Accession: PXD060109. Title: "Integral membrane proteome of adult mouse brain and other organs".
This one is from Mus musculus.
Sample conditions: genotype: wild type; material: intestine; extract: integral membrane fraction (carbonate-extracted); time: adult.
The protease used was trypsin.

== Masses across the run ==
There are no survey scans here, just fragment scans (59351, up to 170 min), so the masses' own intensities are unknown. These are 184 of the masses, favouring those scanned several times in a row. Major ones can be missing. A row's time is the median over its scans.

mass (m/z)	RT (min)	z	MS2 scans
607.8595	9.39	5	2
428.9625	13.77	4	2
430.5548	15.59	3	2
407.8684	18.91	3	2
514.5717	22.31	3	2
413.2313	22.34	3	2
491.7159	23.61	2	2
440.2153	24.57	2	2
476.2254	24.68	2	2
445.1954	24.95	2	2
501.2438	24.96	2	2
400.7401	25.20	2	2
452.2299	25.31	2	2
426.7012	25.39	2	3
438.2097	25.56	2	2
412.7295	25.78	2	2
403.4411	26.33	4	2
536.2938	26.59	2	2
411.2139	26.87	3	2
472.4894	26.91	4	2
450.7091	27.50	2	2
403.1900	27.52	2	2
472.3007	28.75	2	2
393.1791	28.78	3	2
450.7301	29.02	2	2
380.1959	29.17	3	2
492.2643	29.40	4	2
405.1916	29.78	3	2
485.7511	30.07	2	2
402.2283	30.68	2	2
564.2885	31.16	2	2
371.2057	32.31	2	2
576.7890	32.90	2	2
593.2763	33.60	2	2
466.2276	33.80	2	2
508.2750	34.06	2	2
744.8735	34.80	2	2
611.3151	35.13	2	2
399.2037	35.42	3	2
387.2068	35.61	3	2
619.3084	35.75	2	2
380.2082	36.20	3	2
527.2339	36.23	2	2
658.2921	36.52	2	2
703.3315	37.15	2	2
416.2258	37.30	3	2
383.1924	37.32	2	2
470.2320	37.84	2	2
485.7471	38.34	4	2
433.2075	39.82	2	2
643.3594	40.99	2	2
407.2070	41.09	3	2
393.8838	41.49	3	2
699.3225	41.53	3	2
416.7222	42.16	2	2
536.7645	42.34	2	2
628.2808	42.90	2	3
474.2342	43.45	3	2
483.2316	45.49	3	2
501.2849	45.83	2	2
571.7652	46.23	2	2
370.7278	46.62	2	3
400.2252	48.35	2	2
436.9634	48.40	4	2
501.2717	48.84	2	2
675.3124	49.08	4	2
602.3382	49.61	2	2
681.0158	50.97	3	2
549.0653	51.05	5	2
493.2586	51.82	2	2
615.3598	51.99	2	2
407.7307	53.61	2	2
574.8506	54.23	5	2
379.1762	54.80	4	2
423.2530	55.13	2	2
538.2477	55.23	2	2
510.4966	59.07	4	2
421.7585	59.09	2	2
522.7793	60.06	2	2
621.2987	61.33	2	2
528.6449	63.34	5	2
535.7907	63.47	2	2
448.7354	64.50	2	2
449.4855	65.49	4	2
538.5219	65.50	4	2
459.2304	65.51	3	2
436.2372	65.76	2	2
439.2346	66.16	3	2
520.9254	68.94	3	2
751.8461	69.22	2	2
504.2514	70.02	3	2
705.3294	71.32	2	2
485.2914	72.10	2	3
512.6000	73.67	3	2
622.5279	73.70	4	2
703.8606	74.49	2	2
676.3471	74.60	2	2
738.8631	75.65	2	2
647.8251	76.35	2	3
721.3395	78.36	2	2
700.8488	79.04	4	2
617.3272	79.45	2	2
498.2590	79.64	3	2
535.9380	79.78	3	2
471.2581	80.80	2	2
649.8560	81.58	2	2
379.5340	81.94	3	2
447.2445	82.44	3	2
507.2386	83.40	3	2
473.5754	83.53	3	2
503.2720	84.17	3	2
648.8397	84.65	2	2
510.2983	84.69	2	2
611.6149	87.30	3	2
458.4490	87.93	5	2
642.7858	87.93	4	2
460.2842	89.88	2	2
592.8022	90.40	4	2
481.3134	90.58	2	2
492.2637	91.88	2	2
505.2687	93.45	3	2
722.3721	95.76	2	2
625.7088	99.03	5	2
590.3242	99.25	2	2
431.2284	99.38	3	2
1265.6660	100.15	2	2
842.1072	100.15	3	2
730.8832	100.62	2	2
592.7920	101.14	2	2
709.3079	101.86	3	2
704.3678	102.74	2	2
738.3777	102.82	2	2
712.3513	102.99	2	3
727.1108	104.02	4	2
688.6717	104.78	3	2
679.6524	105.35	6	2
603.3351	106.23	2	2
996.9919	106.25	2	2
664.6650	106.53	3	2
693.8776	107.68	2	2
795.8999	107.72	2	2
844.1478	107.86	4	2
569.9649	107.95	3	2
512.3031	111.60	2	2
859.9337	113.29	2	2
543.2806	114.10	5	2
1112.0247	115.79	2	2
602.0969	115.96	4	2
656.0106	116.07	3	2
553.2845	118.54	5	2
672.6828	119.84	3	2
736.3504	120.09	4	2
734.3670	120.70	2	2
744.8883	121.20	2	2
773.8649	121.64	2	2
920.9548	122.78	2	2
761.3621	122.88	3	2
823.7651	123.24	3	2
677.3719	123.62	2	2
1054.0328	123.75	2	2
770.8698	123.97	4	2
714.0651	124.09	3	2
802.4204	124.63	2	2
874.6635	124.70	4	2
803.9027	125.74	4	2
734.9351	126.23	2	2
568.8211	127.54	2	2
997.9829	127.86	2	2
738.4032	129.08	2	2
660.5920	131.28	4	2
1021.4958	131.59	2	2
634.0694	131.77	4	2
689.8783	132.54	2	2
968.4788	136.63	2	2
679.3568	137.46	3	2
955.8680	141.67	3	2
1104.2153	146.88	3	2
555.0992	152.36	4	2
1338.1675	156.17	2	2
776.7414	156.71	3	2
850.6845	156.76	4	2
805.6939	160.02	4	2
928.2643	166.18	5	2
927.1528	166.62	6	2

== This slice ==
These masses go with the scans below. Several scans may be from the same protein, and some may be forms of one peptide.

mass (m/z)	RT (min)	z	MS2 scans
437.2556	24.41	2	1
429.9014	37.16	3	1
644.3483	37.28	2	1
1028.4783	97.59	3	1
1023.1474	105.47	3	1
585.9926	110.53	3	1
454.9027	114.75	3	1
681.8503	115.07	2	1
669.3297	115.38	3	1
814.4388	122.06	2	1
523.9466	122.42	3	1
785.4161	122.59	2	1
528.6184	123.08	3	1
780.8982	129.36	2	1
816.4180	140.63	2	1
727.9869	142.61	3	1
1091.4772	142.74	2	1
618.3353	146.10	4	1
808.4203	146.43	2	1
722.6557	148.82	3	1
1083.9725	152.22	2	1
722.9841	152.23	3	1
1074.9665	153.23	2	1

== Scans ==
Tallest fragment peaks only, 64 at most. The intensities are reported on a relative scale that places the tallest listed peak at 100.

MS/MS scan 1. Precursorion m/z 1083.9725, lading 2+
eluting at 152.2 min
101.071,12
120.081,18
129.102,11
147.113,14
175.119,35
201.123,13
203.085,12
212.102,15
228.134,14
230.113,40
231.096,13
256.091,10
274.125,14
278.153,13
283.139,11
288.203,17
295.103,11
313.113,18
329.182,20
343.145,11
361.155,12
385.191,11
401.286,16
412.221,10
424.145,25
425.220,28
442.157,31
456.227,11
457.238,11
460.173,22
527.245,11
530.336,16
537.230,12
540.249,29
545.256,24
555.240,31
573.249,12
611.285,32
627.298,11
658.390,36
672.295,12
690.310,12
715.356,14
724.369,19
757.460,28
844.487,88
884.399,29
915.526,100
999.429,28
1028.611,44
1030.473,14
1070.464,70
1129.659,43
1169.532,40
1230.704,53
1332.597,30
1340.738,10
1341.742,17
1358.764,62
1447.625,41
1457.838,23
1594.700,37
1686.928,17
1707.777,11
Peak identities: y1 +K at 147.113 | y2 +M at 278.153 | y3 +F at 425.220 | y4 +D at 540.249 | y5 +A at 611.285 | y6 +L at 724.369 | y7 +C[+57.0215] at 884.399 | y8 +D at 999.429 | y9 +A at 1070.464 | y10 +V at 1169.532 | y11 +Y at 1332.597 | y12 +D at 1447.625 | y13 +F at 1594.700 | y14 +L at 1707.777 | b6 at 573.249 | y1-18 at 129.102 | b4-18 at 313.113 | b5-18 at 442.157 | b6-18 at 555.240 | a6 at 545.256 | Imm-F at 120.081
Sequence: GN[+0.9840]GTELFDYVADC[+57.0215]LADFMK 95%
Protein: Hexokinase HKDC1 (Hkdc1, Q91W97)

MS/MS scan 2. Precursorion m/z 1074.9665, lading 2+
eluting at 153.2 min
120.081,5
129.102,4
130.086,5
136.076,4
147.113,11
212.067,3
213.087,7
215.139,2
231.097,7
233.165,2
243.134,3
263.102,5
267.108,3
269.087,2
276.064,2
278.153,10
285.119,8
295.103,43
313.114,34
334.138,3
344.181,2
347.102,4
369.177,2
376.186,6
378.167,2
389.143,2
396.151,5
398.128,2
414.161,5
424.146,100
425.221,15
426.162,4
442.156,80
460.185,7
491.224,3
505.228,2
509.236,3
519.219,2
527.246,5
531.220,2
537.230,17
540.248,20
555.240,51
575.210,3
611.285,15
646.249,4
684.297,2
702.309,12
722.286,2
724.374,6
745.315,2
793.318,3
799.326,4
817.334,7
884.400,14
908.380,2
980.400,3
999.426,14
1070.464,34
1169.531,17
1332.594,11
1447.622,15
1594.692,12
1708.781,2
Against scan 1, this peptide measures about 18.01 Da lighter. The peaks in common include that scan's y6, y7, y8, y9, y10, y11, y12 and y13. Shifted by that mass: that scan's b6 to 555.240.
Peak identities: y1 +K at 147.113 | y2 +M at 278.153 | y3 +F at 425.221 | y4 +D at 540.248 | y5 +A at 611.285 | y6 +L at 724.374 | y7 +C[+57.0215] at 884.400 | y8 +D at 999.426 | y9 +A at 1070.464 | y10 +V at 1169.531 | y11 +Y at 1332.594 | y12 +D at 1447.622 | y13 +F at 1594.692 | b3 +GN[-17.0265]G at 212.067 | b4 +T at 313.114 | b5 +E at 442.156 | b6 +L at 555.240 | b7 +F at 702.309 | b8 +D at 817.334 | b9 +Y at 980.400 | y1-18 at 129.102 | y1-17 at 130.086 | b4-18 at 295.103 | b5-18 at 424.146 | b6-18 at 537.230 | b7-18 at 684.297 | b8-18 at 799.326 | a4 at 285.119 | a5 at 414.161 | a6 at 527.246 | internal-TE-18 at 213.087 | internal-EL-28 at 215.139 | internal-TE at 231.097 | internal-EL at 243.134 | internal-FD at 263.102 | internal-DC[+57.0215] at 276.064 | internal-ADF at 334.138 | internal-TEL at 344.181 | internal-ADC[+57.0215] at 347.102 | internal-LFD at 376.186 | internal-DYV at 378.167 | internal-FDY at 426.162 | internal-ADC[+57.0215]L at 460.185 | internal-ELFD at 505.228 | Imm-F at 120.081 | Imm-Y at 136.076
Sequence: GN[-17.0265]GTELFDYVADC[+57.0215]LADFMK 70%; else other 30%
Protein: Hexokinase HKDC1 (Hkdc1, Q91W97), if the peptide is right

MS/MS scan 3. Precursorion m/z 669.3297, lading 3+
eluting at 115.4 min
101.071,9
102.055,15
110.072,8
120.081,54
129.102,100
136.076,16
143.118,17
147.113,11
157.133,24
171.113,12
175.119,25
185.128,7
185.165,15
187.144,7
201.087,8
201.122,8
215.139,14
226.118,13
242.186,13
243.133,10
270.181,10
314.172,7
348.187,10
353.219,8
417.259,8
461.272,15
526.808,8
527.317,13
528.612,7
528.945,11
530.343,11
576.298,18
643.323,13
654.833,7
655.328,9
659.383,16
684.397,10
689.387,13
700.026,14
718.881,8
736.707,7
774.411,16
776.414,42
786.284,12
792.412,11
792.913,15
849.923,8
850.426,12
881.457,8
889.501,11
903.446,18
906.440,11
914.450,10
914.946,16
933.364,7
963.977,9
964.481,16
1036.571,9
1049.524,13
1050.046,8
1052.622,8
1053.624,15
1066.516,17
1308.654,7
Peak identities: y1 +K at 147.113 | y4 +GGS at 348.187 | y5 +L at 461.272 | y6 +D at 576.298 | y7 +L at 689.387 | y8 +S at 776.414 | y9 +L at 889.501 | y10 +F at 1036.571 | b2 +AI at 185.128 | y1-18 at 129.102 | a2 at 157.133 | Imm-E at 102.055 | Imm-F at 120.081
Sequence: AIPDGSENGEFLSLDLGGSK 90%
Protein: Hexokinase HKDC1 (Hkdc1, Q91W97)

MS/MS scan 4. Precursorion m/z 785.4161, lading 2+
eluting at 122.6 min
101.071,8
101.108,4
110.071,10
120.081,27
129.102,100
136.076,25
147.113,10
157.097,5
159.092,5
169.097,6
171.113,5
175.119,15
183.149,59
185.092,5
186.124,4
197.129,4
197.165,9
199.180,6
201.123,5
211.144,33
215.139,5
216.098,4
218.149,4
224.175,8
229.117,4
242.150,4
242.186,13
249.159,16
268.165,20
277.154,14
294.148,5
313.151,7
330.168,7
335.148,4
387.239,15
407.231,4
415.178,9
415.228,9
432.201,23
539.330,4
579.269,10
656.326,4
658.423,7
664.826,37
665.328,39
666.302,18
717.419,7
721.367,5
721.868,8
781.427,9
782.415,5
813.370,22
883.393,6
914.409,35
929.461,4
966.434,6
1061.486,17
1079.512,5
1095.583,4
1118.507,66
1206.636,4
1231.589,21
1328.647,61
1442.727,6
Peak identities: y1 +R at 175.119 | y2 +C[+57.0215] at 335.148 | y3 +P at 432.201 | y4 +F at 579.269 | y5 +S at 666.302 | y6 +F at 813.370 | y7 +T at 914.409 | y8 +F at 1061.486 | y9 +G at 1118.507 | y10 +L at 1231.589 | y11 +P at 1328.647 | y11^2 at 664.826 | y12^2 +L at 721.367 | b2 +KL at 242.186 | y3-17 at 415.178 | b2-18 at 224.175 | a1 at 101.108 | internal-LG at 171.113 | internal-LP-28 at 183.149 | internal-LP at 211.144 | internal-PLG at 268.165 | Imm-F at 120.081 | y11^2 13C at 665.328 | y12^2 13C at 721.868
Sequence: KLPLGFTFSFPC[+57.0215]R 99%
Protein: Hexokinase HKDC1 (Hkdc1, Q91W97)

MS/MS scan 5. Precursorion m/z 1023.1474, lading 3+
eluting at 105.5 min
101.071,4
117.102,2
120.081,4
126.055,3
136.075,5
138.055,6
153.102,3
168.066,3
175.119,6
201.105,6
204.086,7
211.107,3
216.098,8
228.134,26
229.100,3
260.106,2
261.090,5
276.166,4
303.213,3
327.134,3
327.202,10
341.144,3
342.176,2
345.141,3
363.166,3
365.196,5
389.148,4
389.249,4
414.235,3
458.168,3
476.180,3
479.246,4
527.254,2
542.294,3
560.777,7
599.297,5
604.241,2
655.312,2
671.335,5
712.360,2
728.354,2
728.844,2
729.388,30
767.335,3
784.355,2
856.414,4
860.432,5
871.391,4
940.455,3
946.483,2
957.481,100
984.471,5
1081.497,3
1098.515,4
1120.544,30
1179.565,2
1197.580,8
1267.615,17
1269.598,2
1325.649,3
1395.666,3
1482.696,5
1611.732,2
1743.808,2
Peak identities: y1 +R at 175.119 | y2 +T at 276.166 | y3 +I at 389.249 | y6 +PNE at 729.388 | y6^2 at 365.196 | y7 +M at 860.432 | y8 +P at 957.481 | y8^2 at 479.246 | y9 +Y at 1120.544 | y9^2 at 560.777 | y10 +F at 1267.615 | y11 +Q at 1395.666 | y12 +S at 1482.696 | y13 +E at 1611.732 | b2 +VQ at 228.134 | b3 +V at 327.202 | b4 +S at 414.235 | b5 +Q at 542.294 | b6 +E at 671.335 | b7 +G at 728.354 | b8 +Q at 856.414 | b9 +Q at 984.471 | b10 +N at 1098.515 | b11 +V at 1197.580 | b12 +Q at 1325.649 | y6-17 at 712.360 | y8-17 at 940.455 | b2-17 at 211.107 | b10-17 at 1081.497 | b11-18 at 1179.565 | internal-PM-28 at 201.105 | internal-SQ at 216.098 | internal-PM at 229.100 | internal-QM at 260.106 | internal-ME at 261.090 | internal-PNE at 341.144 | internal-QNV at 342.176 | internal-SQE at 345.141 | internal-SQF at 363.166 | internal-QME at 389.148 | internal-QMES at 476.180 | Imm-Q at 101.071 | Imm-F at 120.081 | Imm-Y at 136.075
Sequence: VQVSQEGQQNVQMESQFYPMPNEITR 99%
Protein: Hexokinase HKDC1 (Hkdc1, Q91W97)

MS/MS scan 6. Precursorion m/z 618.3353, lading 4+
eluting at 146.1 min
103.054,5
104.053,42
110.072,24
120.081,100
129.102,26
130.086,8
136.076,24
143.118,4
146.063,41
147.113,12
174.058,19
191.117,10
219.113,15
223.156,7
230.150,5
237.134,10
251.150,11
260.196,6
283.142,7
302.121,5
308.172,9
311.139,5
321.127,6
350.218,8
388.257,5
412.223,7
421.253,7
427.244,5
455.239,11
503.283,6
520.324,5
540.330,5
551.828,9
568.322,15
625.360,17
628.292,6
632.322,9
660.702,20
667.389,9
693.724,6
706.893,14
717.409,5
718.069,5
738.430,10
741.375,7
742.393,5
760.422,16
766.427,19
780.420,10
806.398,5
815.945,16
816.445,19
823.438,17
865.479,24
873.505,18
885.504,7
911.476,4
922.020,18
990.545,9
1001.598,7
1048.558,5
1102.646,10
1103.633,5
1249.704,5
Peak identities: y1 +K at 147.113 | y2 +I at 260.196 | y3 +Q at 388.257 | y4 +D at 503.283 | y5 +E at 632.322 | y6 +K at 760.422 | y7 +L at 873.505 | y8 +K at 1001.598 | y9 +T at 1102.646 | y9^2 at 551.828 | y10 +F at 1249.704 | y10^2 at 625.360 | y11^2 +Y at 706.893 | y12^2 +F at 780.420 | y13^2 +A at 815.945 | y14^2 +V at 865.479 | y15^2 +L at 922.020 | y16^2 +H at 990.545 | y16^3 at 660.702 | y17^3 +V at 693.724 | y18^3 +A at 717.409 | y19^3 +F at 766.427 | b1 +[+42.0106]-M at 174.058 | b2 +F at 321.127 | b5 +AVH at 628.292 | b6 +L at 741.375 | b8 +VA at 911.476 | y1-18 at 129.102 | y1-17 at 130.086 | a1 at 146.063 | internal-FA-28 at 191.117 | internal-FA at 219.113 | internal-HL-28 at 223.156 | internal-TK at 230.150 | internal-VH at 237.134 | internal-HL at 251.150 | internal-FY-28 at 283.142 | internal-AVH at 308.172 | internal-FY at 311.139 | internal-VHL at 350.218 | internal-AVHL at 421.253 | internal-FAVH at 455.239 | Imm-M at 104.053 | Imm-H at 110.072 | Imm-F at 120.081 | Imm-Y at 136.076 | y13^2 13C at 816.445
Sequence: [+42.0106]-MFAVHLVAFYFTKLKEDQIK 99%
Protein: Hexokinase HKDC1 (Hkdc1, Q91W97)

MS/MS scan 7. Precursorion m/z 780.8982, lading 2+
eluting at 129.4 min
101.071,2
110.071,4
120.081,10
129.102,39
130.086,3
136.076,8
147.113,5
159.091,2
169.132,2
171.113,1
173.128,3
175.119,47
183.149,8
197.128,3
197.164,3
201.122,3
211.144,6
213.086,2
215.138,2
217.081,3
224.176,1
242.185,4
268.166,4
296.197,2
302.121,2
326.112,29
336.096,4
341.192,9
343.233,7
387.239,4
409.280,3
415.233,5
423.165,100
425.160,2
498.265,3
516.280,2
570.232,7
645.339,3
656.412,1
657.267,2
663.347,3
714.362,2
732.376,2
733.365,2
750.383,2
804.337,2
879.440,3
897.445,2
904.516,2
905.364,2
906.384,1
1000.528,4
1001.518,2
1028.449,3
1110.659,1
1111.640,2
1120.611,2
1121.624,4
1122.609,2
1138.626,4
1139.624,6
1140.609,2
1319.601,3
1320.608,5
Against scan 4, this peptide measures about 9.04 Da lighter. The peaks in common include that scan's b2 and y1. Shifted by that mass: scan 4's y2 to 326.112, y3 to 423.165, y4 to 570.232, y5 to 657.267, y6 to 804.337.
Peak identities: y1 +R at 175.119 | y2 +C[+47.9847] at 326.112 | y3 +P at 423.165 | y4 +F at 570.232 | y5 +S at 657.267 | y6 +F at 804.337 | y11 at 1319.601 | b2 +KL at 242.185 | b6 at 656.412 | b8 +TF at 904.516 | b10 +SF at 1138.626 | b2-18 at 224.176 | b10-18 at 1120.611 | internal-LG at 171.113 | internal-LP-28 at 183.149 | internal-LP at 211.144 | internal-PLG at 268.166 | internal-PLGF at 415.233 | internal-PLGFT at 516.280 | internal-PLGFTF at 663.347 | Imm-F at 120.081
Sequence: KLPLGFTFSFPC[+47.9847]R 90%
Protein: Hexokinase HKDC1 (Hkdc1, Q91W97)

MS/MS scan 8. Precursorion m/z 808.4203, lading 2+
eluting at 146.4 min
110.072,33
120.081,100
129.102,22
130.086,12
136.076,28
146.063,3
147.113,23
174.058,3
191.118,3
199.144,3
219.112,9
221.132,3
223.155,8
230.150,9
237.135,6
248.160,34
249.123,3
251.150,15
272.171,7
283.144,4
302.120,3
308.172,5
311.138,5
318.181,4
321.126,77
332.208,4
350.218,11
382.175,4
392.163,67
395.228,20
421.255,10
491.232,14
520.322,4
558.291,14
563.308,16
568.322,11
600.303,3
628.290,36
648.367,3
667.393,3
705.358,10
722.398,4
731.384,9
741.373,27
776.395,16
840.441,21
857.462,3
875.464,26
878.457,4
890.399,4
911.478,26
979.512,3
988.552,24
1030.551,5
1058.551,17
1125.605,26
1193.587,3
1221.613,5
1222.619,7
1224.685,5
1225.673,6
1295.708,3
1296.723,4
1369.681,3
Compared with scan 6, this peptide measures about 854.49 Da lighter. The peaks in common include scan 6's b1, b2, b5, b6, b8 and y1. Moved by the same mass, divided by the ion's charge: scan 6's y9 to 248.160 (y2 here), y10 to 395.228 (y3 here), y16^2 to 563.308 (y9^2 here).
Peak identities: y1 +K at 147.113 | y2 +T at 248.160 | y3 +F at 395.228 | y4 +Y at 558.291 | y5 +F at 705.358 | y6 +A at 776.395 | y7 +V at 875.464 | y8 +L at 988.552 | y9 +H at 1125.605 | y9^2 at 563.308 | y10 +V at 1224.685 | y11 +A at 1295.708 | b1 +[+42.0106]-M at 174.058 | b2 +F at 321.126 | b3 +A at 392.163 | b4 +V at 491.232 | b5 +H at 628.290 | b6 +L at 741.373 | b7 +V at 840.441 | b8 +A at 911.478 | b9 +F at 1058.551 | b10 +Y at 1221.613 | y1-18 at 129.102 | y1-17 at 130.086 | y2-18 at 230.150 | y7-18 at 857.462 | a1 at 146.063 | a9 at 1030.551 | internal-FA-28 at 191.118 | internal-FA at 219.112 | internal-HL-28 at 223.155 | internal-VH at 237.135 | internal-FT at 249.123 | internal-HL at 251.150 | internal-FY-28 at 283.144 | internal-AVH at 308.172 | internal-FY at 311.138 | internal-FAV at 318.181 | internal-VHL at 350.218 | internal-AFY at 382.175 | internal-AVHL at 421.255 | Imm-H at 110.072 | Imm-F at 120.081 | Imm-Y at 136.076 | b10 13C at 1222.619 | y11 13C at 1296.723
Sequence: [+42.0106]-MFAVHLVAFYFTK 99%
Protein: Hexokinase HKDC1 (Hkdc1, Q91W97)

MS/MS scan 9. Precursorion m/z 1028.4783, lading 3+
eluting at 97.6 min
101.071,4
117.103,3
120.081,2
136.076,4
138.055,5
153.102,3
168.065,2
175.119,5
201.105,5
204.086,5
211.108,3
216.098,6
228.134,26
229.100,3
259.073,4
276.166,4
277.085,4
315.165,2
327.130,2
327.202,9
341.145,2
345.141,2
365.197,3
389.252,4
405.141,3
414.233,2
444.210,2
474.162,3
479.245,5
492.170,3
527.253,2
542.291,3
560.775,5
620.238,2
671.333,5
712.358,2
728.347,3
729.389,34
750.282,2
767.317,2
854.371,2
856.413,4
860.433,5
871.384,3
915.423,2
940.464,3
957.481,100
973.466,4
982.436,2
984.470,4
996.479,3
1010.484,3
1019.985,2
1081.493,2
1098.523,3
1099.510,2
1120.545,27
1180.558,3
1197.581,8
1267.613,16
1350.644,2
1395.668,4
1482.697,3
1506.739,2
Against scan 5, the neutral mass is about 15.99 Da heavier. Shared peaks include scan 5's y7, y8, y8^2, y9, y9^2, y10, y11 and y12.
Peak identities: y1 +R at 175.119 | y2 +T at 276.166 | y3 +I at 389.252 | y6 +PNE at 729.389 | y6^2 at 365.197 | y7 +M at 860.433 | y8 +P at 957.481 | y8^2 at 479.245 | y9 +Y at 1120.545 | y9^2 at 560.775 | y10 +F at 1267.613 | y11 +Q at 1395.668 | y12 +S at 1482.697 | b2 +VQ at 228.134 | b3 +V at 327.202 | b4 +S at 414.233 | b5 +Q at 542.291 | b6 +E at 671.333 | b7 +G at 728.347 | b8 +Q at 856.413 | b9 +Q at 984.470 | b10 +N at 1098.523 | b11 +V at 1197.581 | y6-17 at 712.358 | y8-17 at 940.464 | y14-17^2 at 871.384 | b2-17 at 211.108 | b10-17 at 1081.493 | b11-17 at 1180.558 | internal-PM-28 at 201.105 | internal-SQ at 216.098 | internal-PM at 229.100 | internal-M[+15.9949]E-18 at 259.073 | internal-M[+15.9949]E at 277.085 | internal-QVS at 315.165 | internal-SQE-18 at 327.130 | internal-PNE at 341.145 | internal-SQE at 345.141 | internal-QM[+15.9949]E at 405.141 | internal-VSQE at 444.210 | Imm-Q at 101.071 | Imm-F at 120.081 | Imm-Y at 136.076
Sequence: VQVSQEGQQNVQM[+15.9949]ESQFYPMPNEITR 99%
Protein: Hexokinase HKDC1 (Hkdc1, Q91W97)

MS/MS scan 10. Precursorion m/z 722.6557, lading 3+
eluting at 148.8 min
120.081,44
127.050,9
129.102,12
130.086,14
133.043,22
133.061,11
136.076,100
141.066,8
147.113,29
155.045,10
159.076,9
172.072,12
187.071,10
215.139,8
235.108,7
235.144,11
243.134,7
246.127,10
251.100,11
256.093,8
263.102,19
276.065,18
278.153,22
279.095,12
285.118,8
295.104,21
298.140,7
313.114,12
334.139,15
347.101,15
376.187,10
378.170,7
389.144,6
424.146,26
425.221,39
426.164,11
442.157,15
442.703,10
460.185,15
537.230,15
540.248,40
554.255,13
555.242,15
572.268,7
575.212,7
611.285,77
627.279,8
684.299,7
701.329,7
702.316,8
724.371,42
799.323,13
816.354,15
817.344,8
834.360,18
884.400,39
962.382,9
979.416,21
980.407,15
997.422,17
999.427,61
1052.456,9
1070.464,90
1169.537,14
Against scan 1, this peptide measures about 0.99 Da lighter. The peaks in common include that scan's y3, y4, y5, y6, y7, y8, y9 and y10. Shifted by that mass: that scan's b6 to 572.268.
Peak identities: y1 +K at 147.113 | y2 +M at 278.153 | y3 +F at 425.221 | y4 +D at 540.248 | y5 +A at 611.285 | y6 +L at 724.371 | y7 +C[+57.0215] at 884.400 | y7^2 at 442.703 | y8 +D at 999.427 | y9 +A at 1070.464 | y10 +V at 1169.537 | b2 +GN at 172.072 | b6 at 572.268 | b8 +FD at 834.360 | b9 +Y at 997.422 | y1-18 at 129.102 | y1-17 at 130.086 | y9-18 at 1052.456 | b2-17 at 155.045 | b4-17 at 313.114 | b5-17 at 442.157 | b6-18 at 554.255 | b6-17 at 555.242 | b7-18 at 701.329 | b7-17 at 702.316 | b8-18 at 816.354 | b8-17 at 817.344 | b9-18 at 979.416 | b9-17 at 980.407 | internal-GT-18 at 141.066 | internal-GT at 159.076 | internal-AD at 187.071 | internal-EL-28 at 215.139 | internal-FD-28 at 235.108 | internal-EL at 243.134 | internal-FD at 263.102 | internal-DC[+57.0215] at 276.065 | internal-DY at 279.095 | internal-ADF at 334.139 | internal-ADC[+57.0215] at 347.101 | internal-LFD at 376.187 | internal-FDY at 426.164 | internal-ADC[+57.0215]L at 460.185 | Imm-F at 120.081 | Imm-C(cam) at 133.043 | Imm-Y at 136.076
Sequence: GNGTELFDYVADC[+57.0215]LADFMK 99%
Protein: Hexokinase HKDC1 (Hkdc1, Q91W97)

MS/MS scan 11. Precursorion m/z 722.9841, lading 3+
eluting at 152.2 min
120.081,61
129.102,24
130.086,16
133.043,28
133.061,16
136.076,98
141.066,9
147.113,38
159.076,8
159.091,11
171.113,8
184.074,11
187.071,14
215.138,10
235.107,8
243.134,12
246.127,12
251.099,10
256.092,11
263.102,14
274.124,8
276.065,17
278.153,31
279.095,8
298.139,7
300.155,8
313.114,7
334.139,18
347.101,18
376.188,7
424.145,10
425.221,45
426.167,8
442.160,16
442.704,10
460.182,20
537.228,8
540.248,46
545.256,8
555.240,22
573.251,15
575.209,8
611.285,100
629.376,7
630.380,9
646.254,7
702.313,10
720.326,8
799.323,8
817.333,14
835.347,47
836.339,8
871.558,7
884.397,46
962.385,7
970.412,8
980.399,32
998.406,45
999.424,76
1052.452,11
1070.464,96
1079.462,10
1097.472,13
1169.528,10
The same neutral mass as scan 1, at another charge and at about the same time. The peaks in common include that scan's y2, y3, y4, y5, y7, y8, y9 and y10.
Peak identities: y1 +K at 147.113 | y2 +M at 278.153 | y3 +F at 425.221 | y4 +D at 540.248 | y5 +A at 611.285 | y7 +C[+57.0215]L at 884.397 | y7^2 at 442.704 | y8 +D at 999.424 | y9 +A at 1070.464 | y10 +V at 1169.528 | b6 at 573.251 | b7 +F at 720.326 | b8 +D at 835.347 | b9 +Y at 998.406 | b10 +V at 1097.472 | y1-18 at 129.102 | y1-17 at 130.086 | y9-18 at 1052.452 | b4-18 at 313.114 | b5-18 at 442.160 | b6-18 at 555.240 | b7-18 at 702.313 | b8-18 at 817.333 | b9-18 at 980.399 | b10-18 at 1079.462 | a6 at 545.256 | a9 at 970.412 | internal-GT-18 at 141.066 | internal-GT at 159.076 | internal-VA at 171.113 | internal-AD at 187.071 | internal-EL-28 at 215.138 | internal-FD-28 at 235.107 | internal-EL at 243.134 | internal-C[+57.0215]L-28 at 246.127 | internal-FD at 263.102 | internal-C[+57.0215]L at 274.124 | internal-DC[+57.0215] at 276.065 | internal-DY at 279.095 | internal-LAD at 300.155 | internal-ADF at 334.139 | internal-ADC[+57.0215] at 347.101 | internal-LFD at 376.188 | internal-FDY at 426.167 | internal-ADC[+57.0215]L at 460.182 | Imm-F at 120.081 | Imm-C(cam) at 133.043 | Imm-Y at 136.076
Sequence: GN[+0.9840]GTELFDYVADC[+57.0215]LADFMK 95%
Protein: Hexokinase HKDC1 (Hkdc1, Q91W97)

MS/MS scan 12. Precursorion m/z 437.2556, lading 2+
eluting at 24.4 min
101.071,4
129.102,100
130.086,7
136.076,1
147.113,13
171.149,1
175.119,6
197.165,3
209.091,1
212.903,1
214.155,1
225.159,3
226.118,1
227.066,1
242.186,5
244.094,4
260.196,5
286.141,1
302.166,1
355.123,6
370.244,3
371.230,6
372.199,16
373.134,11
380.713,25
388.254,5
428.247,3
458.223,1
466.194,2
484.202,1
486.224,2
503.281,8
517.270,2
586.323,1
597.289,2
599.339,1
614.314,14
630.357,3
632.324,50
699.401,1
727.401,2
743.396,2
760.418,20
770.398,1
Relative to scan 6, the neutral mass is about 1596.82 Da lighter. The peaks in common include that scan's y1, y2, y3, y4, y5 and y6.
Peak identities: y1 +K at 147.113 | y2 +I at 260.196 | y3 +Q at 388.254 | y4 +D at 503.281 | y5 +E at 632.324 | y6 +K at 760.418 | y6^2 at 380.713 | b2 +LK at 242.186 | b3 +E at 371.230 | b5 +DQ at 614.314 | b6 +I at 727.401 | y1-18 at 129.102 | y1-17 at 130.086 | y3-18 at 370.244 | y6-17 at 743.396 | y6-17^2 at 372.199 | b2-17 at 225.159 | b5-17 at 597.289 | a5 at 586.323 | a6 at 699.401 | p-18^2 at 428.247 | internal-DQ at 244.094 | internal-EDQ-18 at 355.123 | internal-EDQ at 373.134 | Imm-Q at 101.071
Sequence: LKEDQIK 99%
Protein: Hexokinase HKDC1 (Hkdc1, Q91W97)

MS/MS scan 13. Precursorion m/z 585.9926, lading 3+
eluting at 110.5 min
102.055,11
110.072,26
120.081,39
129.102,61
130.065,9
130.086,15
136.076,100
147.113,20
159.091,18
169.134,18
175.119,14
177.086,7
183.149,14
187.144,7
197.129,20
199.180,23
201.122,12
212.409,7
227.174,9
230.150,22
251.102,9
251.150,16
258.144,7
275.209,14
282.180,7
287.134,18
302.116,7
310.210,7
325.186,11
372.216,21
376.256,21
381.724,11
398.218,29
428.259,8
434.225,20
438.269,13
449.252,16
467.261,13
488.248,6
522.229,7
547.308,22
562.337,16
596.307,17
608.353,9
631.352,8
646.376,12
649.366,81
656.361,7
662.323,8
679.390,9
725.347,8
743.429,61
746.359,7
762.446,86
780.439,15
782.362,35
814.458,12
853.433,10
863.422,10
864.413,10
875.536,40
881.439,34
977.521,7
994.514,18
Peak identities: y1 +K at 147.113 | y2 +K at 275.209 | y3 +T at 376.256 | y4 +W at 562.337 | y5 +S at 649.366 | y5^2 at 325.186 | y6 +L at 762.446 | y6^2 at 381.724 | y7 +L at 875.536 | y7^2 at 438.269 | b4 at 467.261 | b5 +E at 596.307 | b6 +E at 725.347 | b7 +G at 782.362 | b8 +V at 881.439 | b9 +L at 994.514 | y1-18 at 129.102 | y1-17 at 130.086 | y5-18 at 631.352 | y14-17^2 at 814.458 | b4-18 at 449.252 | b8-18 at 863.422 | b8-17 at 864.413 | internal-LL-28 at 199.180 | internal-LS at 201.122 | internal-LL at 227.174 | internal-TK at 230.150 | internal-LSWT at 488.248 | Imm-E at 102.055 | Imm-W at 159.091
Sequence: [-17.0265]-QNKLEEGVLLSWTKK 99%
Protein: Hexokinase HKDC1 (Hkdc1, Q91W97)

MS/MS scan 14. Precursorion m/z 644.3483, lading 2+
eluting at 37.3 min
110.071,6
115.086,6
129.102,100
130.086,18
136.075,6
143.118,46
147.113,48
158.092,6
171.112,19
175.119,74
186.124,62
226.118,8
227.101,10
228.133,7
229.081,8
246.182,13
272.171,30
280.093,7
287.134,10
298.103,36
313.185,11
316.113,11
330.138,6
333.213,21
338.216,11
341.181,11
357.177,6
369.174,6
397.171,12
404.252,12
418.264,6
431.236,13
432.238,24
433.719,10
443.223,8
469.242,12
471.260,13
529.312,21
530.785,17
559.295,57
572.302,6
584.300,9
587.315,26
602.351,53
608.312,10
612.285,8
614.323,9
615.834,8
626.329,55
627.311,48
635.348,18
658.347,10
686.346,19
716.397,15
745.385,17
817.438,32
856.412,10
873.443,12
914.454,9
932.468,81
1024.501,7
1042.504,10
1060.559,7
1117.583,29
Peak identities: y1 +K at 147.113 | y2 +V at 246.182 | y3 +S at 333.213 | y4 +A at 404.252 | y6 +PT at 602.351 | y7 +N at 716.397 | y8 +T at 817.438 | y9 +D at 932.468 | y10 +K at 1060.559 | y10^2 at 530.785 | y11 +G at 1117.583 | y11^2 at 559.295 | y12^2 +L at 615.834 | b2 +GL at 171.112 | b3 +G at 228.133 | b5 +KD at 471.260 | b6 +T at 572.302 | b7 +N at 686.346 | b11 at 1042.504 | y1-18 at 129.102 | y1-17 at 130.086 | y9-18 at 914.454 | b4-18 at 338.216 | b9-18^2 at 433.719 | b10-18^2 at 469.242 | b11-18 at 1024.501 | a2 at 143.118 | a7 at 658.347 | p-18^2 at 635.348 | internal-GK at 186.124 | internal-PTAS at 357.177
Sequence: GLGKDTNPTASVK 99%
Protein: Hexokinase HKDC1 (Hkdc1, Q91W97)

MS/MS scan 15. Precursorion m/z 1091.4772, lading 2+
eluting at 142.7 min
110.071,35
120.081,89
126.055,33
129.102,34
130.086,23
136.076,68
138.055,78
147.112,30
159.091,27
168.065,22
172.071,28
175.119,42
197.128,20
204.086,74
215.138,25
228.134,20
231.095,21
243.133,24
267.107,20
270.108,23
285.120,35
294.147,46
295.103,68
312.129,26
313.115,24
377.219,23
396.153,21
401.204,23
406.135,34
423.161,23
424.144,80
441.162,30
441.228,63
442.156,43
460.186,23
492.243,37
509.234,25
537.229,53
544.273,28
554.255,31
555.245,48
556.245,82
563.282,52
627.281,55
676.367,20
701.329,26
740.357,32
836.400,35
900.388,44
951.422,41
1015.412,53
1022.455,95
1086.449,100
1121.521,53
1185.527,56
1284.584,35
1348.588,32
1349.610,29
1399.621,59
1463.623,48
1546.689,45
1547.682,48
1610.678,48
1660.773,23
Against scan 10, this peptide measures about 15.99 Da heavier. Recurring here: scan 10's b2 and y1. Moved by the same mass: scan 10's y2 to 294.147, y4 to 556.245, y5 to 627.281, y6 to 740.357, y7 to 900.388.
Peak identities: y1 +K at 147.112 | y2 +M[+15.9949] at 294.147 | y4 +DF at 556.245 | y5 +A at 627.281 | y6 +L at 740.357 | y7 +C[+57.0215] at 900.388 | y8 +D at 1015.412 | y9 +A at 1086.449 | y10 +V at 1185.527 | y11 +Y at 1348.588 | y12 +D at 1463.623 | y13 +F at 1610.678 | b2 +GN at 172.071 | y1-18 at 129.102 | y1-17 at 130.086 | y3-64 at 377.219 | y4-64 at 492.243 | y5-64 at 563.282 | y6-64 at 676.367 | y7-64 at 836.400 | y8-64 at 951.422 | y9-64 at 1022.455 | y10-64 at 1121.521 | y11-64 at 1284.584 | y12-64 at 1399.621 | y13-64 at 1546.689 | b4-18 at 312.129 | b4-17 at 313.115 | b5-17 at 442.156 | b6-18 at 554.255 | b6-17 at 555.245 | b7-18 at 701.329 | internal-GTEL at 401.204 | internal-ADC[+57.0215]L at 460.186 | Imm-F at 120.081 | Imm-Y at 136.076 | y13-64 13C at 1547.682
Sequence: GNGTELFDYVADC[+57.0215]LADFM[+15.9949]K 99%
Protein: Hexokinase HKDC1 (Hkdc1, Q91W97)

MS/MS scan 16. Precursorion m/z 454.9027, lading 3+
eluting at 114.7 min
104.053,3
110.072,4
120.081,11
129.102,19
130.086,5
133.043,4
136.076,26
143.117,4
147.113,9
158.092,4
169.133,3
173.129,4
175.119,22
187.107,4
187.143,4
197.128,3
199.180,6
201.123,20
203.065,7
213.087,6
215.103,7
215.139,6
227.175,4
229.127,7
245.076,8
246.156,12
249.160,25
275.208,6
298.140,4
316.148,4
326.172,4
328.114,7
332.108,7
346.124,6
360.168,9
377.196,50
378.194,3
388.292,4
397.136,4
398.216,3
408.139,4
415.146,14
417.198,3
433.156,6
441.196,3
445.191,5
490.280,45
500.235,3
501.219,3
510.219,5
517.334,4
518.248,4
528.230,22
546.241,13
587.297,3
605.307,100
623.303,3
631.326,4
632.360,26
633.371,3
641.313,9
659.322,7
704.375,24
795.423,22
Peak identities: y1 +R at 175.119 | y2 +A at 246.156 | y3 +M at 377.196 | y4 +I at 490.280 | y5 +D at 605.307 | y6 +V at 704.375 | b2 +LS at 201.123 | b3 +D at 316.148 | b4 +E at 445.191 | b5 +T at 546.241 | b6 +L at 659.322 | y1-17 at 158.092 | y2-17 at 229.127 | y3-17 at 360.168 | y5-18 at 587.297 | b3-18 at 298.140 | b5-18 at 528.230 | b6-18 at 641.313 | a2 at 173.129 | a4 at 417.198 | a5 at 518.248 | a6 at 631.326 | internal-VD-28 at 187.107 | internal-TL-28 at 187.143 | internal-TL-18 at 197.128 | internal-SD at 203.065 | internal-VD at 215.103 | internal-TL at 215.139 | internal-DE at 245.076 | internal-DET-18 at 328.114 | internal-SDE at 332.108 | internal-DET at 346.124 | internal-SDET at 433.156 | Imm-M at 104.053
Sequence: LSDETLVDIMAR 99%
Protein: Hexokinase HKDC1 (Hkdc1, Q91W97)

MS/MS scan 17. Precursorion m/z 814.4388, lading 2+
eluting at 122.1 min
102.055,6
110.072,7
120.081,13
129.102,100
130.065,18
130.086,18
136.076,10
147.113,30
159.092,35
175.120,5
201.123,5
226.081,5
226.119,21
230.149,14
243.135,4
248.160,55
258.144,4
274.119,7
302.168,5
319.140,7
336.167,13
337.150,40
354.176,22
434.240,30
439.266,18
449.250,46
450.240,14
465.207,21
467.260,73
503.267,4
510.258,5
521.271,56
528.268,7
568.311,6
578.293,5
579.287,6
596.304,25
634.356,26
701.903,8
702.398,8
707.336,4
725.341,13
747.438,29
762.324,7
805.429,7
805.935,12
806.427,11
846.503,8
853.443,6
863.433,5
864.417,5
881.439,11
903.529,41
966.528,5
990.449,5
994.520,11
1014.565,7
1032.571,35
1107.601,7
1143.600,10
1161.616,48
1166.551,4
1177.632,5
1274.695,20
Relative to scan 13, this peptide measures about 128.09 Da lighter. Recurring here: scan 13's b4, b5, b6, b8, b9 and y1. Moved by the same mass: scan 13's y3 to 248.160 (y2 here), y4 to 434.240 (y3 here), y5 to 521.271 (y4 here), y6 to 634.356 (y5 here), y7 to 747.438 (y6 here).
Peak identities: y1 +K at 147.113 | y2 +T at 248.160 | y3 +W at 434.240 | y4 +S at 521.271 | y5 +L at 634.356 | y6 +L at 747.438 | y7 +V at 846.503 | y8 +G at 903.529 | y9 +E at 1032.571 | y10 +E at 1161.616 | y11 +L at 1274.695 | y12^2 +K at 701.903 | b2 +[-17.0265]-QN at 226.081 | b3 +K at 354.176 | b4 +L at 467.260 | b5 +E at 596.304 | b6 +E at 725.341 | b8 +GV at 881.439 | b9 +L at 994.520 | b10 +L at 1107.601 | y1-18 at 129.102 | y1-17 at 130.086 | y2-18 at 230.149 | y4-18 at 503.267 | y9-18 at 1014.565 | y10-18 at 1143.600 | b3-18 at 336.167 | b3-17 at 337.150 | b4-18 at 449.250 | b4-17 at 450.240 | b5-18 at 578.293 | b6-18 at 707.336 | b8-18 at 863.433 | b8-17 at 864.417 | a4 at 439.266 | a5 at 568.311 | a8 at 853.443 | a9 at 966.528 | p-18^2 at 805.429 | internal-LS at 201.123 | internal-LE at 243.135 | internal-SW at 274.119 | Imm-E at 102.055 | Imm-W at 159.092 | y12^2 13C at 702.398 | p-18^2 13C at 805.935
Sequence: [-17.0265]-QNKLEEGVLLSWTK 99%
Protein: Hexokinase HKDC1 (Hkdc1, Q91W97)

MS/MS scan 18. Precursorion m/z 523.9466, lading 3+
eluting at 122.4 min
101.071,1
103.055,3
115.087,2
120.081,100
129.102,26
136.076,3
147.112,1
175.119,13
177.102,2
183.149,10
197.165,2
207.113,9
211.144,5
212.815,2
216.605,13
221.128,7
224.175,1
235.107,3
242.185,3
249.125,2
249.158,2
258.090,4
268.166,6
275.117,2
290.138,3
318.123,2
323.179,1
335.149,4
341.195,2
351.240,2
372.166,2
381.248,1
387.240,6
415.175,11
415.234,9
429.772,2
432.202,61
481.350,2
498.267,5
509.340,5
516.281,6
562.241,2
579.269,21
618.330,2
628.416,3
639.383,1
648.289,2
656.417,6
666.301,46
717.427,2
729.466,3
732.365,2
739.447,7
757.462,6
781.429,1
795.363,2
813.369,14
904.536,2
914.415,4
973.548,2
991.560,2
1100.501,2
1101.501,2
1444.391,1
The same neutral mass as scan 4, at another charge and at about the same time. Recurring here: that scan's b2, y1, y2, y3, y4, y5, y6 and y7.
Peak identities: y1 +R at 175.119 | y2 +C[+57.0215] at 335.149 | y3 +P at 432.202 | y3^2 at 216.605 | y4 +F at 579.269 | y4^2 at 290.138 | y5 +S at 666.301 | y6 +F at 813.369 | y7 +T at 914.415 | b2 +KL at 242.185 | b5 +PLG at 509.340 | b6 +F at 656.417 | b7 +T at 757.462 | b8 +F at 904.536 | b9 +S at 991.560 | y2-17 at 318.123 | y3-17 at 415.175 | y4-17 at 562.241 | y5-18 at 648.289 | y6-18 at 795.363 | y9-18 at 1100.501 | b2-18 at 224.175 | b6-17 at 639.383 | b7-18 at 739.447 | b9-18 at 973.548 | a5 at 481.350 | a6 at 628.416 | a7 at 729.466 | internal-LP-28 at 183.149 | internal-FS-28 at 207.113 | internal-LP at 211.144 | internal-FT-28 at 221.128 | internal-FS at 235.107 | internal-FT at 249.125 | internal-PC[+57.0215] at 258.090 | internal-PLG at 268.166 | internal-LPLG at 381.248 | internal-PLGF at 415.234 | internal-PLGFT at 516.281 | Imm-F at 120.081 | y9-18 13C at 1101.501
Sequence: KLPLGFTFSFPC[+57.0215]R 99%
Protein: Hexokinase HKDC1 (Hkdc1, Q91W97)

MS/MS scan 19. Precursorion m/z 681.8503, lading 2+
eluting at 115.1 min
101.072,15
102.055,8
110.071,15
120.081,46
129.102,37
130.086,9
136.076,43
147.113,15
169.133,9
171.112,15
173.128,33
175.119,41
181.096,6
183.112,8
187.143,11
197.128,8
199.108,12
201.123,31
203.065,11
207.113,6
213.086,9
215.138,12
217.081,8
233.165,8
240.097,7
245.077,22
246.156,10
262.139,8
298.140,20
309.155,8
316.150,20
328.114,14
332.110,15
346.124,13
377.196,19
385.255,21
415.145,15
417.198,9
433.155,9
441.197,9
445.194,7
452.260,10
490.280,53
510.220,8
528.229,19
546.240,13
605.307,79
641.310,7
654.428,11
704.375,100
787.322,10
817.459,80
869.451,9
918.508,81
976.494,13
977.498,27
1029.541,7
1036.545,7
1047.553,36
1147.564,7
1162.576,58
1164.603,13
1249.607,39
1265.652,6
The same neutral mass as scan 16, at another charge and at about the same time. Shared peaks include scan 16's b4, b5, y1, y2, y3, y4, y5 and y6.
Peak identities: y1 +R at 175.119 | y2 +A at 246.156 | y3 +M at 377.196 | y4 +I at 490.280 | y5 +D at 605.307 | y6 +V at 704.375 | y7 +L at 817.459 | y8 +T at 918.508 | y9 +E at 1047.553 | y10 +D at 1162.576 | y11 +S at 1249.607 | b2 +LS at 201.123 | b3 +D at 316.150 | b4 +E at 445.194 | b5 +T at 546.240 | y9-18 at 1029.541 | b2-18 at 183.112 | b3-18 at 298.140 | b5-18 at 528.229 | b6-18 at 641.310 | a2 at 173.128 | a4 at 417.198 | internal-TL-28 at 187.143 | internal-TL-18 at 197.128 | internal-SD at 203.065 | internal-TL at 215.138 | internal-DE-28 at 217.081 | internal-DE at 245.077 | internal-DET-18 at 328.114 | internal-SDE at 332.110 | internal-DET at 346.124 | internal-SDET at 433.155 | Imm-E at 102.055
Sequence: LSDETLVDIMAR 99%
Protein: Hexokinase HKDC1 (Hkdc1, Q91W97)

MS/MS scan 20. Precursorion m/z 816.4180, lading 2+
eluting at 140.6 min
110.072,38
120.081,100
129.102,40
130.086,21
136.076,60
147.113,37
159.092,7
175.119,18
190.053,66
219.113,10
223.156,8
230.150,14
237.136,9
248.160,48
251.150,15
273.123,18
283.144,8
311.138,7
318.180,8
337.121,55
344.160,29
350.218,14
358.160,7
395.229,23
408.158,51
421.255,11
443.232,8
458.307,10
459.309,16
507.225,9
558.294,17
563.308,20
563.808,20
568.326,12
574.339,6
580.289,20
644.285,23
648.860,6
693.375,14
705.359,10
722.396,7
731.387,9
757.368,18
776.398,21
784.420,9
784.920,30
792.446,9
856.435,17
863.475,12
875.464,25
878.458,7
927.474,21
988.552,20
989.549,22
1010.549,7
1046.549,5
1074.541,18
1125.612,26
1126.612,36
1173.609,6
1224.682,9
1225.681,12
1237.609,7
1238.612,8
Compared with scan 8, the neutral mass is about 16.00 Da heavier. The peaks in common include that scan's y4, y5, y6, y7, y8, y9, y9^2 and y10. Shifted by that mass: that scan's b1 to 190.053, b2 to 337.121, b3 to 408.158, b4 to 507.225, b5 to 644.285.
Peak identities: y1 +K at 147.113 | y2 +T at 248.160 | y3 +F at 395.229 | y4 +Y at 558.294 | y5 +F at 705.359 | y6 +A at 776.398 | y7 +V at 875.464 | y8 +L at 988.552 | y9 +H at 1125.612 | y9^2 at 563.308 | y10 +V at 1224.682 | b1 +[+42.0106]-M[+15.9949] at 190.053 | b2 +F at 337.121 | b3 +A at 408.158 | b4 +V at 507.225 | b5 +H at 644.285 | b6 +L at 757.368 | b7 +V at 856.435 | b8 +A at 927.474 | b9 +F at 1074.541 | b10 +Y at 1237.609 | y1-18 at 129.102 | y1-17 at 130.086 | y2-18 at 230.150 | b2-64 at 273.123 | b3-64 at 344.160 | b5-64 at 580.289 | b6-64 at 693.375 | b8-64 at 863.475 | b9-64 at 1010.549 | b10-64 at 1173.609 | a9 at 1046.549 | p-64^2 at 784.420 | internal-FA at 219.113 | internal-HL-28 at 223.156 | internal-VH at 237.136 | internal-HL at 251.150 | internal-FY-28 at 283.144 | internal-FY at 311.138 | internal-FAV at 318.180 | internal-VHL at 350.218 | internal-AVHL at 421.255 | Imm-H at 110.072 | Imm-F at 120.081 | Imm-Y at 136.076 | y9^2 13C at 563.808 | y8 13C at 989.549 | y9 13C at 1126.612 | y10 13C at 1225.681 | b10 13C at 1238.612
Sequence: [+42.0106]-M[+15.9949]FAVHLVAFYFTK 99%
Protein: Hexokinase HKDC1 (Hkdc1, Q91W97)

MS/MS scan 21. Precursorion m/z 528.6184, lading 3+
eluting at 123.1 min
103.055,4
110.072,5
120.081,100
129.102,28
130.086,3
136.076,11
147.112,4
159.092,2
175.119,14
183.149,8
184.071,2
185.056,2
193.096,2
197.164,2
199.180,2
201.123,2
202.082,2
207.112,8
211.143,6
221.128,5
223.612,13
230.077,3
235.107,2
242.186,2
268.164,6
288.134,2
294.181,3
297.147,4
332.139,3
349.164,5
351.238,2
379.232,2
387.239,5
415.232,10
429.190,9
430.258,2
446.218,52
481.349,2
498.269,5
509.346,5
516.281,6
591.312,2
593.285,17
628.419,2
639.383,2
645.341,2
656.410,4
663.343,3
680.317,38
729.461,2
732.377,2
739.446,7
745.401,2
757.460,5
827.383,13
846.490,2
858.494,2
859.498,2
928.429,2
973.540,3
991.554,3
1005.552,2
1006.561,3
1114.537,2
Against scan 18, this peptide measures about 14.02 Da heavier. Recurring here: that scan's b2, b5, b6, b7, b9 and y1. Shifted by that mass, divided by the ion's charge: scan 18's y2 to 349.164, y3 to 446.218, y3^2 to 223.612, y4 to 593.285, y4^2 to 297.147.
Peak identities: y1 +R at 175.119 | y2 +C[+71.0371] at 349.164 | y3 +P at 446.218 | y3^2 at 223.612 | y4 +F at 593.285 | y4^2 at 297.147 | y5 +S at 680.317 | y6 +F at 827.383 | y7 +T at 928.429 | b2 +KL at 242.186 | b5 +PLG at 509.346 | b6 +F at 656.410 | b7 +T at 757.460 | b7^2 at 379.232 | b9 +FS at 991.554 | y2-17 at 332.139 | y3-17 at 429.190 | b6-17 at 639.383 | b7-18 at 739.446 | b9-18 at 973.540 | a5 at 481.349 | a6 at 628.419 | a7 at 729.461 | internal-LP-28 at 183.149 | internal-FS-28 at 207.112 | internal-LP at 211.143 | internal-FS at 235.107 | internal-PLG at 268.164 | internal-PLGF at 415.232 | internal-PLGFT at 516.281 | Imm-F at 120.081
Sequence: KLPLGFTFSFPC[+71.0371]R 90%
Protein: Hexokinase HKDC1 (Hkdc1, Q91W97)

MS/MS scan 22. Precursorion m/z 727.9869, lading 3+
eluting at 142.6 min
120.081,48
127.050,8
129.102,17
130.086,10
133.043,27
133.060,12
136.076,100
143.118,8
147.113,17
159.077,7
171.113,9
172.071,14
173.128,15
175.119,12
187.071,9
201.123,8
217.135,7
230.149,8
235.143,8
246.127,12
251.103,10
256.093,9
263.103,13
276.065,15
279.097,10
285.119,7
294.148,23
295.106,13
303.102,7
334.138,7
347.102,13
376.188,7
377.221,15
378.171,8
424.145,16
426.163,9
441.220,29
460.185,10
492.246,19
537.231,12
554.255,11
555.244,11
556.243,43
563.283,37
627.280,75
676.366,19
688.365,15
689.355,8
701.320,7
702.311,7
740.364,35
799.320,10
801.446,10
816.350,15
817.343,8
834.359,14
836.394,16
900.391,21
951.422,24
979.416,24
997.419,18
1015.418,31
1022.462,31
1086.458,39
Same neutral mass as scan 15, in a different charge state and at about the same time. Shared peaks include that scan's y1, y2, y4, y5, y6, y7, y8 and y9.
Peak identities: y1 +K at 147.113 | y2 +M[+15.9949] at 294.148 | y3 +F at 441.220 | y4 +D at 556.243 | y5 +A at 627.280 | y6 +L at 740.364 | y7 +C[+57.0215] at 900.391 | y8 +D at 1015.418 | y9 +A at 1086.458 | b2 +GN at 172.071 | b8 at 834.359 | b9 +Y at 997.419 | y1-18 at 129.102 | y1-17 at 130.086 | y2-64 at 230.149 | y3-64 at 377.221 | y4-64 at 492.246 | y5-64 at 563.283 | y6-64 at 676.366 | y7-64 at 836.394 | y8-64 at 951.422 | y9-64 at 1022.462 | b6-18 at 554.255 | b6-17 at 555.244 | b7-18 at 701.320 | b7-17 at 702.311 | b8-18 at 816.350 | b8-17 at 817.343 | b9-18 at 979.416 | internal-VA-28 at 143.118 | internal-GT at 159.077 | internal-VA at 171.113 | internal-AD at 187.071 | internal-DY-28 at 251.103 | internal-FD at 263.103 | internal-DC[+57.0215] at 276.065 | internal-DY at 279.097 | internal-ADF at 334.138 | internal-ADC[+57.0215] at 347.102 | internal-LFD at 376.188 | internal-FDY at 426.163 | internal-ADC[+57.0215]L at 460.185 | Imm-F at 120.081 | Imm-C(cam) at 133.043 | Imm-Y at 136.076
Sequence: GNGTELFDYVADC[+57.0215]LADFM[+15.9949]K 99%
Protein: Hexokinase HKDC1 (Hkdc1, Q91W97)

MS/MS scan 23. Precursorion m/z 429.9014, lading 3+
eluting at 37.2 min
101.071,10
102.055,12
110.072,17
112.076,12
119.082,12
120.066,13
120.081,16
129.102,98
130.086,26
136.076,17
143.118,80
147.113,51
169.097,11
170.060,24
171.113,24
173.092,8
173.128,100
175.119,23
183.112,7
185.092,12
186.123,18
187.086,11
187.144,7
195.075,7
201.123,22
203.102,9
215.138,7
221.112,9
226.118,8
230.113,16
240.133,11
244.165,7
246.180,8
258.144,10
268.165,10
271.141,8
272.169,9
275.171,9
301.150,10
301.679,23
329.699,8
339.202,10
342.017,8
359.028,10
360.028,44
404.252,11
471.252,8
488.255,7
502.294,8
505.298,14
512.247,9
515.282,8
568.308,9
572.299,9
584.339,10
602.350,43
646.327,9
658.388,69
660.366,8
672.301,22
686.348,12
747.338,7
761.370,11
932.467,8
Same neutral mass as scan 14, at another charge and at about the same time. Shared peaks include that scan's b5, b6, b7, y1, y2, y4, y6 and y9.
Peak identities: y1 +K at 147.113 | y2 +V at 246.180 | y4 +AS at 404.252 | y5 +T at 505.298 | y6 +P at 602.350 | y6^2 at 301.679 | y9 +DTN at 932.467 | b2 +GL at 171.113 | b5 +GKD at 471.252 | b6 +T at 572.299 | b7 +N at 686.348 | y1-18 at 129.102 | y1-17 at 130.086 | y6-18 at 584.339 | b4-17 at 339.202 | a2 at 143.118 | internal-ASV-18 at 240.133 | internal-ASV at 258.144 | internal-GKD at 301.150
Sequence: GLGKDTNPTASVK 99%
Protein: Hexokinase HKDC1 (Hkdc1, Q91W97)

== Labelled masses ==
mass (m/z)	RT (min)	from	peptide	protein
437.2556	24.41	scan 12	LKEDQIK	Hkdc1
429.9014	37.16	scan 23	GLGKDTNPTASVK	Hkdc1
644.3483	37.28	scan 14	GLGKDTNPTASVK	Hkdc1
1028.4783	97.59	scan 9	VQVSQEGQQNVQM[+15.9949]ESQFYPMPNEITR	Hkdc1
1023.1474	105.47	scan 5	VQVSQEGQQNVQMESQFYPMPNEITR	Hkdc1
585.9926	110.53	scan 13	[-17.0265]-QNKLEEGVLLSWTKK	Hkdc1
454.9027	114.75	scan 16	LSDETLVDIMAR	Hkdc1
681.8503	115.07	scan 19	LSDETLVDIMAR	Hkdc1
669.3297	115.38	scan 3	AIPDGSENGEFLSLDLGGSK	Hkdc1
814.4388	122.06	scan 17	[-17.0265]-QNKLEEGVLLSWTK	Hkdc1
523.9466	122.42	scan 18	KLPLGFTFSFPC[+57.0215]R	Hkdc1
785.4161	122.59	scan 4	KLPLGFTFSFPC[+57.0215]R	Hkdc1
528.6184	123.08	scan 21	KLPLGFTFSFPC[+71.0371]R	Hkdc1
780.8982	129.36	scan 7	KLPLGFTFSFPC[+47.9847]R	Hkdc1
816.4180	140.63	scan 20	[+42.0106]-M[+15.9949]FAVHLVAFYFTK	Hkdc1
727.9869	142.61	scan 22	GNGTELFDYVADC[+57.0215]LADFM[+15.9949]K	Hkdc1
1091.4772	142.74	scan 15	GNGTELFDYVADC[+57.0215]LADFM[+15.9949]K	Hkdc1
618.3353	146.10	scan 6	[+42.0106]-MFAVHLVAFYFTKLKEDQIK	Hkdc1
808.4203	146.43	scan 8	[+42.0106]-MFAVHLVAFYFTK	Hkdc1
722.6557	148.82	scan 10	GNGTELFDYVADC[+57.0215]LADFMK	Hkdc1
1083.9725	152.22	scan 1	GN[+0.9840]GTELFDYVADC[+57.0215]LADFMK	Hkdc1
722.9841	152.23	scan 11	GN[+0.9840]GTELFDYVADC[+57.0215]LADFMK	Hkdc1
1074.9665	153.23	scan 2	GN[-17.0265]GTELFDYVADC[+57.0215]LADFMK (uncertain)	Hkdc1, if the peptide is right

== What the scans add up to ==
- Scans 1, 3, 4, 5, 6, 7, 8, 9, 10, 11, 12, 13, 14, 15, 16, 17, 18, 19, 20, 21, 22 and 23: 11 peptides of Hexokinase HKDC1 (Hkdc1, Q91W97). These scans cover residues 1-20, 31-42, 50-62, 70-89, 95-139 and 147-174 of its 915 residues. Scan 2 may belong here too.